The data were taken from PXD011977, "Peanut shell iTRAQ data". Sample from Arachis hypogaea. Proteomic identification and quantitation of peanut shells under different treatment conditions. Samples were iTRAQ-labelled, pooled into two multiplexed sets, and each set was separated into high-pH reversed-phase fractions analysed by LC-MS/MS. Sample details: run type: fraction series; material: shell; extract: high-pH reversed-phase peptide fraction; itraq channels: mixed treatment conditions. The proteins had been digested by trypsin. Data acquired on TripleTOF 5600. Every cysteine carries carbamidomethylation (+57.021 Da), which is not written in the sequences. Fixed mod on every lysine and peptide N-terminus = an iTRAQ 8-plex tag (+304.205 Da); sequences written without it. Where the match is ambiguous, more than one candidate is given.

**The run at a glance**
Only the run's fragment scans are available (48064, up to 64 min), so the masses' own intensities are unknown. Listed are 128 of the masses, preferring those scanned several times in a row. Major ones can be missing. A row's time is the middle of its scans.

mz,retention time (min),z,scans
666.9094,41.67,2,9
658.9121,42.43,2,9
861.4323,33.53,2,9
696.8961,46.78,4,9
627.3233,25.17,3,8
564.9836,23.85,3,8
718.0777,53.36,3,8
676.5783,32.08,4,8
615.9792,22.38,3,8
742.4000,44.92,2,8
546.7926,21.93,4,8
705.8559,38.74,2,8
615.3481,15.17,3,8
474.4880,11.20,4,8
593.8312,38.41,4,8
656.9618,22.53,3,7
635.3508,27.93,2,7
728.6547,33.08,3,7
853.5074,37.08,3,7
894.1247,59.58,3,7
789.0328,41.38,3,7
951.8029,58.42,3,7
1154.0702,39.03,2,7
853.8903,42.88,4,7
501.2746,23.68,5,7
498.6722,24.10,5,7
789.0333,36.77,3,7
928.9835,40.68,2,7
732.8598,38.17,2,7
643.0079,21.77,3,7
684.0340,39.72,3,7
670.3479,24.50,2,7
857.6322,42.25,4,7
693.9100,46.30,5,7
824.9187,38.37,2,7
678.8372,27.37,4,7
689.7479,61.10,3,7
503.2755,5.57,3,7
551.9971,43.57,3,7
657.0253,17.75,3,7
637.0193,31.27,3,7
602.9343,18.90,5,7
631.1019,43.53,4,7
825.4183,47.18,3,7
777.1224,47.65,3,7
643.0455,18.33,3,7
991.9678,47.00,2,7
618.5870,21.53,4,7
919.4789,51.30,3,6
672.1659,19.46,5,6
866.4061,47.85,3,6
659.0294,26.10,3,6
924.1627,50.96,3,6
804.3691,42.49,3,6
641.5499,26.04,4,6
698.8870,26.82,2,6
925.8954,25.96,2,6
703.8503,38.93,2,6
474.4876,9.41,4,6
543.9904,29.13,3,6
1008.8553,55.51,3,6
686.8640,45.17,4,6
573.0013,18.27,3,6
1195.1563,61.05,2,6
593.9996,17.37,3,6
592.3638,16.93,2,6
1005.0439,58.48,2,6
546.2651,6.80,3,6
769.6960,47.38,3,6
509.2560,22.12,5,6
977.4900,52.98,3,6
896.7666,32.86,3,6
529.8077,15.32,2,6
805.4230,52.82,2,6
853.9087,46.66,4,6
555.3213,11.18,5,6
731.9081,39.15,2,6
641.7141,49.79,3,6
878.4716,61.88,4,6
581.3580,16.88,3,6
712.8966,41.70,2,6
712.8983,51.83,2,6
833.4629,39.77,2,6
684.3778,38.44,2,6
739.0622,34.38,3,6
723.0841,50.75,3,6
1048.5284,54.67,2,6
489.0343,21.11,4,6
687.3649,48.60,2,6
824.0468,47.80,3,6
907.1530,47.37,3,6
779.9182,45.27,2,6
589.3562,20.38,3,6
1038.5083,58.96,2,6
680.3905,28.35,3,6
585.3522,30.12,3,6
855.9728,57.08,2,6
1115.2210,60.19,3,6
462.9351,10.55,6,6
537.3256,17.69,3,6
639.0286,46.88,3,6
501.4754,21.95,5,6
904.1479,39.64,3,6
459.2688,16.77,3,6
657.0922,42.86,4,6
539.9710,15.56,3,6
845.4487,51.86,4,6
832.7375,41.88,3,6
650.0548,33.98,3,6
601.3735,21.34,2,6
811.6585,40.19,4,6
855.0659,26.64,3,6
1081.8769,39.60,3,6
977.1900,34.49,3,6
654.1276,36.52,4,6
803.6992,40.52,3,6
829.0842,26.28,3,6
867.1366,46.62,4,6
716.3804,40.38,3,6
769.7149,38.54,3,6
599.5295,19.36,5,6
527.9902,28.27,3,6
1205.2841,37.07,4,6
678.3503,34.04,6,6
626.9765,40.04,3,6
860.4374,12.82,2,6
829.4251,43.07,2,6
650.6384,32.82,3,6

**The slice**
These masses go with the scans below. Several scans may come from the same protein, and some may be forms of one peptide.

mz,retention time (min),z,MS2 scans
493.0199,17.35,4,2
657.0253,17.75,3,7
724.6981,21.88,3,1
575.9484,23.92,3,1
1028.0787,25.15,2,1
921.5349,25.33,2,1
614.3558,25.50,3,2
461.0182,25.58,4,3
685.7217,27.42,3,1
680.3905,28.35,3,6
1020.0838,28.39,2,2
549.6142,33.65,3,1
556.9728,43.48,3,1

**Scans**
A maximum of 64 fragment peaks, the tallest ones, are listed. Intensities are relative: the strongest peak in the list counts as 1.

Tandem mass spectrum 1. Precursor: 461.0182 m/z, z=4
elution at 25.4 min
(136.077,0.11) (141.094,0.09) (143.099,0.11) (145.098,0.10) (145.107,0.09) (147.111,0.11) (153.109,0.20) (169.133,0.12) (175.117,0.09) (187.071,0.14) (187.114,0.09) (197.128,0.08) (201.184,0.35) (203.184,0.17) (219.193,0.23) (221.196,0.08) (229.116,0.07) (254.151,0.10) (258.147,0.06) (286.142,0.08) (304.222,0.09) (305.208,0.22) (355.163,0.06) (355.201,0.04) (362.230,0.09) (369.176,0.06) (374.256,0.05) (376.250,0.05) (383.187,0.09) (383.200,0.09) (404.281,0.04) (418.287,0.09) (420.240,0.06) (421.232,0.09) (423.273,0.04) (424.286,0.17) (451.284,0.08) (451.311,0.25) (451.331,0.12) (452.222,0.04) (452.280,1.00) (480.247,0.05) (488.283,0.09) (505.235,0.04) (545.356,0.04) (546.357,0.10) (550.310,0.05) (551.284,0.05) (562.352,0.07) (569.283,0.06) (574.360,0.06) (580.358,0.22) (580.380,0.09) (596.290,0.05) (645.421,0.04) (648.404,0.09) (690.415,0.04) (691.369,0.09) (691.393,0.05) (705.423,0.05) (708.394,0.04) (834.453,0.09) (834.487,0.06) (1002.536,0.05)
Annotated peaks: b1+ = 452.280, y1+ = 451.311, y2+ = 580.358, a1+ = 424.286, internal PVG = 254.151, b3+ = 648.404, b5+ = 834.453, y2-H2O+ = 562.352, y3-NH3+ = 691.393, b4+ = 705.423, y3-H2O+ = 690.415
Putative peptide: FPVGEVSLQEK
Conf.: 0.99

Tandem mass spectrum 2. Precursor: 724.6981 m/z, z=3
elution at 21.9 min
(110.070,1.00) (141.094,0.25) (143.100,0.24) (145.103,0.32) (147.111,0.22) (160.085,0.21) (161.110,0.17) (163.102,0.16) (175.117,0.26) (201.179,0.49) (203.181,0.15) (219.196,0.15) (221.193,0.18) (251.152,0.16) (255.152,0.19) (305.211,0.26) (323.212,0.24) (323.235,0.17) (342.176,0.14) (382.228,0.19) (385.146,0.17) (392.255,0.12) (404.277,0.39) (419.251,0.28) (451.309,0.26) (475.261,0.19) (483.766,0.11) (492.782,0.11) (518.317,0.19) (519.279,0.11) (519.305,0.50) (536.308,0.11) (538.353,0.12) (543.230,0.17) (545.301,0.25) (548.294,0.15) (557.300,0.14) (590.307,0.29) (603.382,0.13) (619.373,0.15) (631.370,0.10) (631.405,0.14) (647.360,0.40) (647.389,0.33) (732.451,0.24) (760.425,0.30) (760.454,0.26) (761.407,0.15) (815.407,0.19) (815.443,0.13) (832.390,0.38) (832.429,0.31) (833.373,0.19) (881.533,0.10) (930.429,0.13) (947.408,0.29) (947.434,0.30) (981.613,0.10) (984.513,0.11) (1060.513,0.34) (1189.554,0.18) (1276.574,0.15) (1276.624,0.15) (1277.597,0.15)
Annotated peaks: imm. H = 110.070, b2+ = 519.305, b3+ = 647.360, b1+ = 404.277, y7+ = 832.390, b4+ = 760.454, y1+ = 175.117, tag ion = 305.211, a4+ = 732.451, b7-H2O++ = 548.294, a3+ = 619.373, y3-NH3+ = 342.176, b7++ = 557.300, b6++ = 492.782, b6-H2O++ = 483.766
Putative peptide: VDQLHSEINGTEWSPR
Conf.: 0.98

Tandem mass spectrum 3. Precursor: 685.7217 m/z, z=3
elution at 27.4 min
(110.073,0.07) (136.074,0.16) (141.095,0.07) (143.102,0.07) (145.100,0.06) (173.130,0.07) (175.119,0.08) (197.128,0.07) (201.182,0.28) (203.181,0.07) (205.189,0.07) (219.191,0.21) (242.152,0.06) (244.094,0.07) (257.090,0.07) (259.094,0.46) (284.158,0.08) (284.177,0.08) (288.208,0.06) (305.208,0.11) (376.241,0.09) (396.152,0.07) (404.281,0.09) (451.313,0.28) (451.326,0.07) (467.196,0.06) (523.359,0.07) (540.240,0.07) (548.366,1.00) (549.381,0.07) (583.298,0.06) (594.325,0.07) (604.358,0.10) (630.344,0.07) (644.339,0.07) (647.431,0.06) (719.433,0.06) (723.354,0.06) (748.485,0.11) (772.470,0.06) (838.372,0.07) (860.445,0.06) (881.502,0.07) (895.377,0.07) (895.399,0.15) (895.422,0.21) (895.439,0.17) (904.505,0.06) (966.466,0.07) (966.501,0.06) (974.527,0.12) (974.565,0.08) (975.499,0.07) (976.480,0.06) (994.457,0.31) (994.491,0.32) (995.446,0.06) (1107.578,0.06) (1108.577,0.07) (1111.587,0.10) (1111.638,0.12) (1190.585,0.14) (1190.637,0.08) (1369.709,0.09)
Annotated peaks: y2+ = 548.366, b7+ = 994.491, y1+ = 451.313, b6+ = 895.422, b9-H2O+ = 1190.585, y4+ = 748.485, b3+ = 594.325, b8+ isotope = 1108.577, y3+ = 647.431, b4+ = 723.354, b8+ = 1107.578, b7-H2O+ = 976.480
Putative peptide: AAM(ox)EDGVLTVTVPK
Conf.: 0.99

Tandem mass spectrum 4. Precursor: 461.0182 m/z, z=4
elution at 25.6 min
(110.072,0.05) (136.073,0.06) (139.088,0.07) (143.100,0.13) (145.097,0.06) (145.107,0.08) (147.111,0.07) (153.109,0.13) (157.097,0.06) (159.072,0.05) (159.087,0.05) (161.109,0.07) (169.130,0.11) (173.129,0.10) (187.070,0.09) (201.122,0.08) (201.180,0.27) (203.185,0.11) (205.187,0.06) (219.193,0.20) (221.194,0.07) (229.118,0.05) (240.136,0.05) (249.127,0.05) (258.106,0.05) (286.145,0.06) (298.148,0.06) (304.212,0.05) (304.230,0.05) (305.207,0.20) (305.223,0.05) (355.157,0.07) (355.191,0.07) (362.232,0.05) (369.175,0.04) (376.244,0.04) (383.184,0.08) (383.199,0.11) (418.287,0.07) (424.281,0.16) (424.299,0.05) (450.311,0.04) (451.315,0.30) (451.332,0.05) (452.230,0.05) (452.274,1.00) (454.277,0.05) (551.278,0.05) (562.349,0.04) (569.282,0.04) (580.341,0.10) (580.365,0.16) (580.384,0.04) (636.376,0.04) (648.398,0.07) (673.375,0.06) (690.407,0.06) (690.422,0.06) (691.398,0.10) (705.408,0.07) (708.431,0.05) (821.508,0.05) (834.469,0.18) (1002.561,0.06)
Same precursor as scan 1 and at about the same time. The peaks in common include that scan's b1+, b3+, b5+, y1+ and y2+.
Annotated peaks: b1+ = 452.274, y1+ = 451.315, b5+ = 834.469, y2+ = 580.365, a1+ = 424.281, y3-NH3+ = 691.398, b3+ = 648.398, y3-H2O+ = 690.407, b7-H2O+ = 1002.561, y3+ = 708.431, y4+ = 821.508, y2-H2O+ = 562.349
Putative peptide: FPVGEVSLQEK
Conf.: 0.99

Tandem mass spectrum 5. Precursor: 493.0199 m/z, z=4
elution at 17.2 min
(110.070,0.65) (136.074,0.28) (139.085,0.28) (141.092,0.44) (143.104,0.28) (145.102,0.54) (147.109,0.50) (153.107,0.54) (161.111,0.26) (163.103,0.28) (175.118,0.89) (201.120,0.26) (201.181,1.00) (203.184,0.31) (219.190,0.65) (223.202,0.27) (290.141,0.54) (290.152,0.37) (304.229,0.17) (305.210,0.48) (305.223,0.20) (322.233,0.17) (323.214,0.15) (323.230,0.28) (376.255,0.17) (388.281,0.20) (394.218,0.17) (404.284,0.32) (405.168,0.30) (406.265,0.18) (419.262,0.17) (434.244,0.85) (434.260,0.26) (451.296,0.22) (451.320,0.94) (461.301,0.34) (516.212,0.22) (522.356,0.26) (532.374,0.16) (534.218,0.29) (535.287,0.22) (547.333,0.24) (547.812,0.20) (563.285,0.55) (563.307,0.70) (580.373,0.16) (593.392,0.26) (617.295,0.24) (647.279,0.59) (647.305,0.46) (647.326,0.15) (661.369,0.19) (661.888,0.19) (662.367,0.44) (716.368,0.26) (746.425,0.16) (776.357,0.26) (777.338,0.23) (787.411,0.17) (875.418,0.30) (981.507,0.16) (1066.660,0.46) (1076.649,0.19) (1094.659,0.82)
Annotated peaks: y1+ = 175.118, b4+ = 1094.659, b2+ = 563.307, y2+ = 290.141, y5+ = 647.305, b3+ = 662.367, y7+ = 875.418, y3+ = 405.168, y4+ = 534.218, y6+ = 776.357, b1+ = 434.260, y4-H2O+ = 516.212, b4-H2O+ = 1076.649, b6++ = 661.888, a1+ = 406.265
Putative peptide: EEVKVEIEDDR
Conf.: 0.99

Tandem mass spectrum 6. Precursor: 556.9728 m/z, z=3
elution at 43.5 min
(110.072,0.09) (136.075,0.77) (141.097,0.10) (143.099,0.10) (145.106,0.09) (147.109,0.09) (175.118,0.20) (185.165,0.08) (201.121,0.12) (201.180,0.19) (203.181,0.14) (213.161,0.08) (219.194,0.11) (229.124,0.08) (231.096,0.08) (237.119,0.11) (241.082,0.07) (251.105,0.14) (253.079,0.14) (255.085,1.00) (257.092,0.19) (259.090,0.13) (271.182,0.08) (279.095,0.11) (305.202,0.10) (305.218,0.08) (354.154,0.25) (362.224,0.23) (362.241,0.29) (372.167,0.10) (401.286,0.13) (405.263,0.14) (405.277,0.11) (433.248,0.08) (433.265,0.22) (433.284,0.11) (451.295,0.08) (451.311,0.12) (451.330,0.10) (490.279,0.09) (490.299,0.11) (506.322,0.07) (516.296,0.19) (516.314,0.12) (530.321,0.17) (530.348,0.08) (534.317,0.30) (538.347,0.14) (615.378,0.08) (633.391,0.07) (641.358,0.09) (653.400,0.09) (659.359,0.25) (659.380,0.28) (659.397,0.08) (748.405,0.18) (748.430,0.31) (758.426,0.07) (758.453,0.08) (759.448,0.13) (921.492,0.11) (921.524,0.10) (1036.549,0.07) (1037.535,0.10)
Annotated peaks: imm. Y = 136.075, b3+ = 534.317, b1+ = 362.241, y5+ = 659.380, b2+ = 433.265, y1+ = 175.118, b5+ = 748.405, y4+ = 530.321, y3+ = 401.286, b3-H2O+ = 516.314, y7+ = 921.492, a2+ = 405.277, y5-H2O+ = 641.358, y6+ = 758.453, b4-H2O+ = 615.378, b4+ = 633.391, y8+ = 1036.549, a3+ = 506.322
Putative peptide: GATVDYVEELIR
Conf.: 0.99

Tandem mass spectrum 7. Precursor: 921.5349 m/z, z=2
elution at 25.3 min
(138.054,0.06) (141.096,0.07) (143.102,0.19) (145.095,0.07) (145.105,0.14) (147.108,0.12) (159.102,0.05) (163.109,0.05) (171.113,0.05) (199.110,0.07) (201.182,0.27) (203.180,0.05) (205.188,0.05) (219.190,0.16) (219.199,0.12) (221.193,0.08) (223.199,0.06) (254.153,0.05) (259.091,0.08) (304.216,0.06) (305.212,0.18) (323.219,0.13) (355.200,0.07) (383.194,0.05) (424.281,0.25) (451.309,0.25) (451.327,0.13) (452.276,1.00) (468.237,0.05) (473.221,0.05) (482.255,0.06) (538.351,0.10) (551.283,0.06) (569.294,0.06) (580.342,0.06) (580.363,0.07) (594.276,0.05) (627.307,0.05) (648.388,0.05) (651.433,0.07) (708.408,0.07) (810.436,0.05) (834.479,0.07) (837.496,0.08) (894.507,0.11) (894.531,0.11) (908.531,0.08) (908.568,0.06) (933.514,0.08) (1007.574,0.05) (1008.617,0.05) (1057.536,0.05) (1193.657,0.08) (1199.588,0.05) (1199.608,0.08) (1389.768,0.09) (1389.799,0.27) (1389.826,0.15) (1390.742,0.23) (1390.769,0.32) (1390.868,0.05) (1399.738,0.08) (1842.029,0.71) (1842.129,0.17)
Annotated peaks: b1+ = 452.276, y10+ = 1389.799, a1+ = 424.281, b10+ = 1390.742, tag ion = 305.212, y1+ = 451.327, y5+ = 908.531, y8+ = 1193.657, b6+ = 933.514, y3+ = 708.408, b5+ = 834.479, y2+ = 580.363, internal PVGEVS = 569.294, internal PVGEV = 482.255, b3+ = 648.388
Putative peptide: FPVGEVSLQEK picked at isotope +1
Conf.: 0.99

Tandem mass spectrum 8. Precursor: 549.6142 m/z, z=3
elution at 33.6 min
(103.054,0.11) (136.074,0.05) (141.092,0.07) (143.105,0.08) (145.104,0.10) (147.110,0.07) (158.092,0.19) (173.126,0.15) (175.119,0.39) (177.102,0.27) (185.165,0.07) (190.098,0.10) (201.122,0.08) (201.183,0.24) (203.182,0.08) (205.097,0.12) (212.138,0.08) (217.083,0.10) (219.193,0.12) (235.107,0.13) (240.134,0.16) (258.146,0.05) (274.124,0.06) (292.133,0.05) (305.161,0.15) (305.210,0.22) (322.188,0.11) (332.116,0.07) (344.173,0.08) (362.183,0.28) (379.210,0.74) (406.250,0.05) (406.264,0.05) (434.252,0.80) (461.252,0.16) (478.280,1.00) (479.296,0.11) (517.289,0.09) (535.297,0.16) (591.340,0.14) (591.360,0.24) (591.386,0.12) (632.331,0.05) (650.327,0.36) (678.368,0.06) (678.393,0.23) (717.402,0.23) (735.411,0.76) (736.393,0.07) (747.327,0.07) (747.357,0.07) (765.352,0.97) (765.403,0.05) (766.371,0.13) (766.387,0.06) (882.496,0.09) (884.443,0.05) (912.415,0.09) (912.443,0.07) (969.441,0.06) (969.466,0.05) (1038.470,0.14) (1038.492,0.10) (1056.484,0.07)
Annotated peaks: y4+ = 478.280, b4+ = 765.352, b1+ = 434.252, y7+ = 735.411, y3+ = 379.210, y1+ = 175.119, b3+ = 650.327, y3-NH3+ = 362.183, internal FG-CO = 177.102, y5+ = 591.360, y7-H2O+ = 717.402, y6+ = 678.393, tag ion = 305.210, y1-NH3+ = 158.092, b2+ = 535.297, y4-NH3+ = 461.252, internal GSL-H2O = 240.134, internal SL-CO = 173.126, y2-NH3+ = 305.161, b7-H2O+ = 1038.470, internal FG = 205.097, y2+ = 322.188, internal TD = 217.083, b2-H2O+ = 517.289, y8+ = 882.496, b5+ = 912.415, internal SL = 201.122, b7+ = 1056.484, b4-H2O+ = 747.357, b6+ = 969.441, a1+ = 406.264, internal GSL = 258.146, b3-H2O+ = 632.331
Putative peptide: ETDDFGSLVGFR
Conf.: 0.99

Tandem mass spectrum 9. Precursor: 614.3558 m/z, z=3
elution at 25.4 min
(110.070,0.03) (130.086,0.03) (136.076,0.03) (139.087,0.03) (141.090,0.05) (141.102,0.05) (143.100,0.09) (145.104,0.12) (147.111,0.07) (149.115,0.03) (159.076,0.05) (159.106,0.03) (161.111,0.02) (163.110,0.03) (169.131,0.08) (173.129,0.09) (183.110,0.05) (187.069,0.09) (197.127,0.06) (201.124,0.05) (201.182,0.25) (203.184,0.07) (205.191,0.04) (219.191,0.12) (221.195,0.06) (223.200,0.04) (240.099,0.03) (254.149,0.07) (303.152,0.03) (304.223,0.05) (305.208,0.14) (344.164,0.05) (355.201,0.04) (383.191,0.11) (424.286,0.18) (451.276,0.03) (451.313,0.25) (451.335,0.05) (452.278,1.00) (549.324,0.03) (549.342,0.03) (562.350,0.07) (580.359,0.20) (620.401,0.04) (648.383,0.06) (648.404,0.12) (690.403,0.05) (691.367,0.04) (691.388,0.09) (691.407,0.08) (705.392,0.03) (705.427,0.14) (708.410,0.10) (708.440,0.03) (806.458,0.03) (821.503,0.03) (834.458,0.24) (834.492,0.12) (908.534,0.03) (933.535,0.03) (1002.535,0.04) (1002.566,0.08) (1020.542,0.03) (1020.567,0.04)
The same neutral mass as scan 1, at another charge and at about the same time. Recurring here: that scan's b1+, b3+, b4+, b5+, y1+ and y2+.
Annotated peaks: b1+ = 452.278, y1+ = 451.313, b5+ = 834.458, y2+ = 580.359, a1+ = 424.286, b4+ = 705.427, b3+ = 648.404, internal PVGE = 383.191, y3+ = 708.410, internal SL-CO = 173.129, y3-NH3+ = 691.388, internal GE = 187.069, b7-H2O+ = 1002.566, internal PVG = 254.149, y2-H2O+ = 562.350, internal PV = 197.127, internal GE-CO = 159.076, y3-H2O+ = 690.403, internal SL = 201.124, a3+ = 620.401, b7+ = 1020.567, y4+ = 821.503, b2+ = 549.342, y5+ = 908.534, b6+ = 933.535
Putative peptide: FPVGEVSLQEK
Conf.: 0.99

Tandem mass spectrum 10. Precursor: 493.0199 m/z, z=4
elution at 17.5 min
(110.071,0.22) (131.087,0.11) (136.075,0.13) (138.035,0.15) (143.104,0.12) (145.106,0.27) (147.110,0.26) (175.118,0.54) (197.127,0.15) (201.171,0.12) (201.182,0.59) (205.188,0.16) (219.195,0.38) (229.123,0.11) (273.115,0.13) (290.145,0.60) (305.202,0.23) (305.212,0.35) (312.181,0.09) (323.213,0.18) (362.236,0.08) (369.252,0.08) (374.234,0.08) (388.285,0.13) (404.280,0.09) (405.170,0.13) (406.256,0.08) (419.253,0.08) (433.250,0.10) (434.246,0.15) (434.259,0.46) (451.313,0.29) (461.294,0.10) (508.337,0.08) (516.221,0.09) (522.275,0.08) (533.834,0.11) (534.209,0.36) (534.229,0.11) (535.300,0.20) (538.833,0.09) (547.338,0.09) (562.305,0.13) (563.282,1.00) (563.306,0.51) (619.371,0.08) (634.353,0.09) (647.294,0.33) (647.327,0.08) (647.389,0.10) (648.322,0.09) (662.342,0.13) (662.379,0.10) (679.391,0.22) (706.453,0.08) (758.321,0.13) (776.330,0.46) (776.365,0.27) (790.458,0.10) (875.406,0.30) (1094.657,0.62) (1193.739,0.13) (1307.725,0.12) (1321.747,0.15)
Same precursor as scan 5 and at about the same time. Recurring here: that scan's b3+, b4+, y1+, y2+, y3+, y4+, y5+ and y7+.
Annotated peaks: b4+ = 1094.657, y2+ = 290.145, y1+ = 175.118, b2+ = 563.306, y6+ = 776.330, b1+ = 434.259, y4+ = 534.209, tag ion = 305.212, y5+ = 647.294, y7+ = 875.406, a2+ = 535.300, y3+ = 405.170, y2-NH3+ = 273.115, y6-H2O+ = 758.321, b5+ = 1193.739, y8+ = 1307.725, b3+ = 662.379, b4-H2O++ = 538.833, a1+ = 406.256
Putative peptide: EEVKVEIEDDR
Conf.: 0.99

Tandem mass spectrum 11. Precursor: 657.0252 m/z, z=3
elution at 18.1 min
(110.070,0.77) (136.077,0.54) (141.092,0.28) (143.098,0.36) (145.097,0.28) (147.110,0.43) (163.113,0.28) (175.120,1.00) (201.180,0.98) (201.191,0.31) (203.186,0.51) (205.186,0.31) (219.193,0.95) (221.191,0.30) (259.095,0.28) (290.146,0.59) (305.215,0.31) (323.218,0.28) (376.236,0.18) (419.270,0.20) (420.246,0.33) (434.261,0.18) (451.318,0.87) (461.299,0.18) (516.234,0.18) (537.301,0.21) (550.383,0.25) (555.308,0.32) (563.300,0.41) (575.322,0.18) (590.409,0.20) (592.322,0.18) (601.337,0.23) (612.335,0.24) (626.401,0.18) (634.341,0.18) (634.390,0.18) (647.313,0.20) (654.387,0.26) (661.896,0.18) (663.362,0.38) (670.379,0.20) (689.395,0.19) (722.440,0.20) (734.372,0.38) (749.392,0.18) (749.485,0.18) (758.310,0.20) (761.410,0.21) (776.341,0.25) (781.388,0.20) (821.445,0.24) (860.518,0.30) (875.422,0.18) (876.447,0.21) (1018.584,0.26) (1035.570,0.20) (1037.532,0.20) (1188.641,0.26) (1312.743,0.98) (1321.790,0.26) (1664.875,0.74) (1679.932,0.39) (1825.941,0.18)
Same neutral mass as scan 5, at another charge. Shared peaks include scan 5's b1+, b2+, b6++, y1+, y2+, y6+ and y7+.
Annotated peaks: y1+ = 175.120, y2+ = 290.146, b2+ = 563.300, b9+ = 1679.932, tag ion = 305.215, y4-NH3++ = 259.095, y6+ = 776.341, b6++ = 661.896, b1+ = 434.261, y7+ = 875.422
Putative peptide: EEVKVEIEDDR
Conf.: 0.99

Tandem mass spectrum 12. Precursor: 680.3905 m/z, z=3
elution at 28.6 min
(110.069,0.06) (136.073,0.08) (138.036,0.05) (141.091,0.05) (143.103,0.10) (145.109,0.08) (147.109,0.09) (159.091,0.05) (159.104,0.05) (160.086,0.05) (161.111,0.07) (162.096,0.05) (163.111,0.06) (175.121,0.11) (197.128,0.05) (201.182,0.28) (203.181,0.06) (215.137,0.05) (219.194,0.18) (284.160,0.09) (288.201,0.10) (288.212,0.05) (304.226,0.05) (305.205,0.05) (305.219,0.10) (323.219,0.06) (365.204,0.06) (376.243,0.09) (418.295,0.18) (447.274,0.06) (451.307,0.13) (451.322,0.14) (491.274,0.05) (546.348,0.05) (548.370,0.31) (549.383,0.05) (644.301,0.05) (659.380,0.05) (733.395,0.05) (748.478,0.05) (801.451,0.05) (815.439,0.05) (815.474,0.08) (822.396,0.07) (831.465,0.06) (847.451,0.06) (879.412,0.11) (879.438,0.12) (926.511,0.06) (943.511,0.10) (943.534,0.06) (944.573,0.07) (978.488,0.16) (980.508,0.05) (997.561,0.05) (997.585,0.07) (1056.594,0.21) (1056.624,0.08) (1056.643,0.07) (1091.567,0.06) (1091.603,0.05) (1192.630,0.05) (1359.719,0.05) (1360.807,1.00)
Compared with scan 3, this peptide measures about 15.99 Da lighter. The peaks in common include that scan's y1+, y2+ and y4+. Shifted by that mass: scan 3's b6+ to 879.412, b7+ to 978.488, b8+ to 1091.567.
Annotated peaks: y2+ = 548.370, b7+ = 978.488, y1+ = 451.322, b6+ = 879.412, b1+ = 376.243, b5+ = 822.396, b8+ = 1091.567, y4+ = 748.478, b9+ = 1192.630
Putative peptide: AAMEDGVLTVTVPK
Conf.: 0.99

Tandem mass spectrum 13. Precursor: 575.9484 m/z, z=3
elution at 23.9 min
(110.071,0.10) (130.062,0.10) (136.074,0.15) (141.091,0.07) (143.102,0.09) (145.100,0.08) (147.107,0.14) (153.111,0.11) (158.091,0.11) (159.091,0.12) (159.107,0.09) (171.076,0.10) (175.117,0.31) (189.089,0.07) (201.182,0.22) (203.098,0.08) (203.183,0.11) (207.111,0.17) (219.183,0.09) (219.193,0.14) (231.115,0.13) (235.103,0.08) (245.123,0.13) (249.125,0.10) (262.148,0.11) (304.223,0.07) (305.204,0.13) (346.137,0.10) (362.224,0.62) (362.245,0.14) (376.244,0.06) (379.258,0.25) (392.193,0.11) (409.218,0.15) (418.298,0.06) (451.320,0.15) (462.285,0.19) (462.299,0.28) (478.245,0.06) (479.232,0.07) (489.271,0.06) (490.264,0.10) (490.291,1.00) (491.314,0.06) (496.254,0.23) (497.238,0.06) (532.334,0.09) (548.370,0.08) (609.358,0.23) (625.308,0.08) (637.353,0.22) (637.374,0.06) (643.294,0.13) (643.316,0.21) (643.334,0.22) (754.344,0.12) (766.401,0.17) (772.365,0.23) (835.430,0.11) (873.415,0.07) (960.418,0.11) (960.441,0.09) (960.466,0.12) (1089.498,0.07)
Annotated peaks: b2+ = 490.291, y1+ = 175.117, a2+ = 462.299, a3+ = 609.358, y4+ = 496.254, y6+ = 772.365, b3+ = 637.353, y5+ = 643.316, b4+ = 766.401, y3+ = 409.218, y2-NH3+ = 245.123, y6-H2O+ = 754.344, y2+ = 262.148, y3-NH3+ = 392.193, b5-H2O+ = 835.430, y1-NH3+ = 158.091, y8+ = 960.441, y5-H2O+ = 625.308, y9+ = 1089.498, y7+ = 873.415, y4-NH3+ = 479.232, y4-H2O+ = 478.245
Putative peptide: GQFESTEFSFSR
Conf.: 0.99

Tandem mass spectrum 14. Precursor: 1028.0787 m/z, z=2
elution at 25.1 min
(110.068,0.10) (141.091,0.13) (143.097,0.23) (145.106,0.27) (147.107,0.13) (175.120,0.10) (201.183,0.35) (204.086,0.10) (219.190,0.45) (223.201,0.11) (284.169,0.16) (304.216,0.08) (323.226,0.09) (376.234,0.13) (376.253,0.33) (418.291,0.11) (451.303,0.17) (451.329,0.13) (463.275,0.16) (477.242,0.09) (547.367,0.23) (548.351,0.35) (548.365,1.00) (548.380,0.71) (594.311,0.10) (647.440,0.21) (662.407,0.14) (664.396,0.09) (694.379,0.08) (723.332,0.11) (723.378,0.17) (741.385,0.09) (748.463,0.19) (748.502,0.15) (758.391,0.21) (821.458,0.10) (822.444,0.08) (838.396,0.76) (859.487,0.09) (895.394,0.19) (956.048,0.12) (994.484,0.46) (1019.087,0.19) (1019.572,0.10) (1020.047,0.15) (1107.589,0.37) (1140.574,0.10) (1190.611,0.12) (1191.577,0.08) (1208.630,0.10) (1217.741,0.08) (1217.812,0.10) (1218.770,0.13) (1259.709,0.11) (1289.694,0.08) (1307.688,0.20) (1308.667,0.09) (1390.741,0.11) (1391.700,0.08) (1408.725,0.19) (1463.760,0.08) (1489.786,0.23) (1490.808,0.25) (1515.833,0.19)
Same neutral mass as scan 3, at another charge, but 2 min earlier. Shared peaks include scan 3's b3+, b7+, y2+ and y3+.
Annotated peaks: y2+ = 548.365, b5+ = 838.396, b7+ = 994.484, b1+ = 376.253, b12-H2O+ = 1489.786, y3+ = 647.440, b10+ = 1307.688, b11+ = 1408.725, prec-H2O++ = 1019.087, b4+ = 723.378, b9-H2O+ = 1190.611, b11-H2O+ = 1390.741, prec-NH3++ = 1019.572, b3+ = 594.311, b9+ = 1208.630, b10-H2O+ = 1289.694
Putative peptide: AAM(ox)EDGVLTVTVPK
Conf.: 0.99

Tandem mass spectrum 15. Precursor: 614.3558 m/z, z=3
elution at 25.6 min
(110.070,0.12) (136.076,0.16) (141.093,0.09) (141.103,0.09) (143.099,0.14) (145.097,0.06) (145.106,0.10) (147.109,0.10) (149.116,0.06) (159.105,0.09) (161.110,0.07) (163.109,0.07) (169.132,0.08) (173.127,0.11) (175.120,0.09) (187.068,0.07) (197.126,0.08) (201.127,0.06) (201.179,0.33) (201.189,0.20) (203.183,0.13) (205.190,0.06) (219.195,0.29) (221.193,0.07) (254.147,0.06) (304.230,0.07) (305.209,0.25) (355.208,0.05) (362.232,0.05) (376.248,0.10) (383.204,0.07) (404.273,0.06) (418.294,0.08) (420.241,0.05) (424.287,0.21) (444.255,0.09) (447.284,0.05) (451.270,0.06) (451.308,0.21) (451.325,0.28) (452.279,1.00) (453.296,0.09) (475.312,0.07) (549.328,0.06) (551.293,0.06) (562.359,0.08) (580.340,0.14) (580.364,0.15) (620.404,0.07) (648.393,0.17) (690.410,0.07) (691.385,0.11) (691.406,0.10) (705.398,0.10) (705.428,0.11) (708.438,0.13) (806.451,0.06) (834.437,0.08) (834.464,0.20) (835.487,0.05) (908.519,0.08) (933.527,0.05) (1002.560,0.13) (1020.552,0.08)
Same precursor as scan 9 and at about the same time. Recurring here: that scan's b3+, b4+, b5+, b6+, b7+, y1+, y2+ and y5+.
Annotated peaks: b1+ = 452.279, y1+ = 451.325, tag ion = 305.209, a1+ = 424.287, b5+ = 834.464, b3+ = 648.393, y2+ = 580.364, b7-H2O+ = 1002.560, y3-NH3+ = 691.385, b4+ = 705.428, b7+ = 1020.552, y2-H2O+ = 562.359, y5+ = 908.519, a3+ = 620.404, y3-H2O+ = 690.410, internal PVG = 254.147, b2+ = 549.328, b6+ = 933.527
Putative peptide: FPVGEVSLQEK
Conf.: 0.99

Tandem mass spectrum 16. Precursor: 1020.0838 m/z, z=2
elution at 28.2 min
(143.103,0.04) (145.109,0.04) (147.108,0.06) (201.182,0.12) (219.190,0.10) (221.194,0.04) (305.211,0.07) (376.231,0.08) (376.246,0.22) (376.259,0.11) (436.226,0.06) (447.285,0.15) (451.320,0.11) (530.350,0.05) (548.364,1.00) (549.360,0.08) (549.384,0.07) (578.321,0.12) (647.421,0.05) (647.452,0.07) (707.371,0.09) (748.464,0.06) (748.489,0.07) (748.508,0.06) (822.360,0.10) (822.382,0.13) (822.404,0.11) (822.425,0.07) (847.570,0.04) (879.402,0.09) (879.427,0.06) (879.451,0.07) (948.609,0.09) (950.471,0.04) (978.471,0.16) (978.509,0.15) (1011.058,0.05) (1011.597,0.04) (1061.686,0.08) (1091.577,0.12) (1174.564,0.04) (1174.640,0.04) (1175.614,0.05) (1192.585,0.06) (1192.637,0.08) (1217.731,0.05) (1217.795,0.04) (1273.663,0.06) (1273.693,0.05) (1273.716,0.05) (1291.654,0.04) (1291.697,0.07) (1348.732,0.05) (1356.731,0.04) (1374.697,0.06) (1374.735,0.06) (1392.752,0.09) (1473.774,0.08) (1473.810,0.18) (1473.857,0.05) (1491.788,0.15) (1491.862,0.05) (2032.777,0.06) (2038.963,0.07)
Same neutral mass as scan 12, at another charge and at about the same time. The peaks in common include scan 12's b5+, b6+, b7+, b8+, b9+, y1+, y2+ and y4+.
Annotated peaks: y2+ = 548.364, b1+ = 376.246, b12-H2O+ = 1473.810, b7+ = 978.471, b12+ = 1491.788, b2+ = 447.285, b8+ = 1091.577, b3+ = 578.321, b5+ = 822.404, y1+ = 451.320, b11+ = 1392.752, b4+ = 707.371, y6+ = 948.609, b9+ = 1192.637, y7+ = 1061.686, y4+ = 748.489, y3+ = 647.452, b10+ = 1291.697, b11-H2O+ = 1374.735, b6+ = 879.427, b10-H2O+ = 1273.663, y9+ = 1217.795, y5+ = 847.570
Putative peptide: AAMEDGVLTVTVPK
Conf.: 0.99

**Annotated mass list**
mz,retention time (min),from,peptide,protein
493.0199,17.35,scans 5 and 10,EEVKVEIEDDR,SHSP domain-containing protein (A0A444YD32)
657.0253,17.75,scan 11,EEVKVEIEDDR,SHSP domain-containing protein (A0A444YD32)
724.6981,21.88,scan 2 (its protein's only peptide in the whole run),VDQLHSEINGTEWSPR,SHSP domain-containing protein (A0A444YEY7) (rests on one peptide)
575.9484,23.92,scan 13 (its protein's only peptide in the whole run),GQFESTEFSFSR,Protein CDI (A0A445D7E6) (rests on one peptide)
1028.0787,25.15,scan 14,AAM(ox)EDGVLTVTVPK,SHSP domain-containing protein (A0A444YD32)
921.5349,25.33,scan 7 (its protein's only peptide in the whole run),FPVGEVSLQEK picked at isotope +1,"Outer envelope pore protein 37, chloroplastic (A0A445EKL3) (rests on one peptide)"
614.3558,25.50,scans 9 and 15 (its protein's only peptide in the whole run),FPVGEVSLQEK,"Outer envelope pore protein 37, chloroplastic (A0A445EKL3) (rests on one peptide)"
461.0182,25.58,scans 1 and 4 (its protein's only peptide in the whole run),FPVGEVSLQEK,"Outer envelope pore protein 37, chloroplastic (A0A445EKL3) (rests on one peptide)"
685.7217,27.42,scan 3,AAM(ox)EDGVLTVTVPK,SHSP domain-containing protein (A0A444YD32)
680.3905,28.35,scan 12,AAMEDGVLTVTVPK,SHSP domain-containing protein (A0A444YD32)
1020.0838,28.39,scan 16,AAMEDGVLTVTVPK,SHSP domain-containing protein (A0A444YD32)
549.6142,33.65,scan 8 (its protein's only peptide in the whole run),ETDDFGSLVGFR,"Starch synthase, chloroplastic/amyloplastic (A0A445BSC4) (rests on one peptide)"
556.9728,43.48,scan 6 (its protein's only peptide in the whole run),GATVDYVEELIR,Core domain-containing protein (A0A445CQN0) (rests on one peptide)

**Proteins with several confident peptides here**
- Scans 3, 5, 10, 11, 12, 14 and 16: 2 peptides of SHSP domain-containing protein (Ahy_B07g087831, A0A444YD32). These scans cover residues 79-89 and 135-148 of its 296 residues.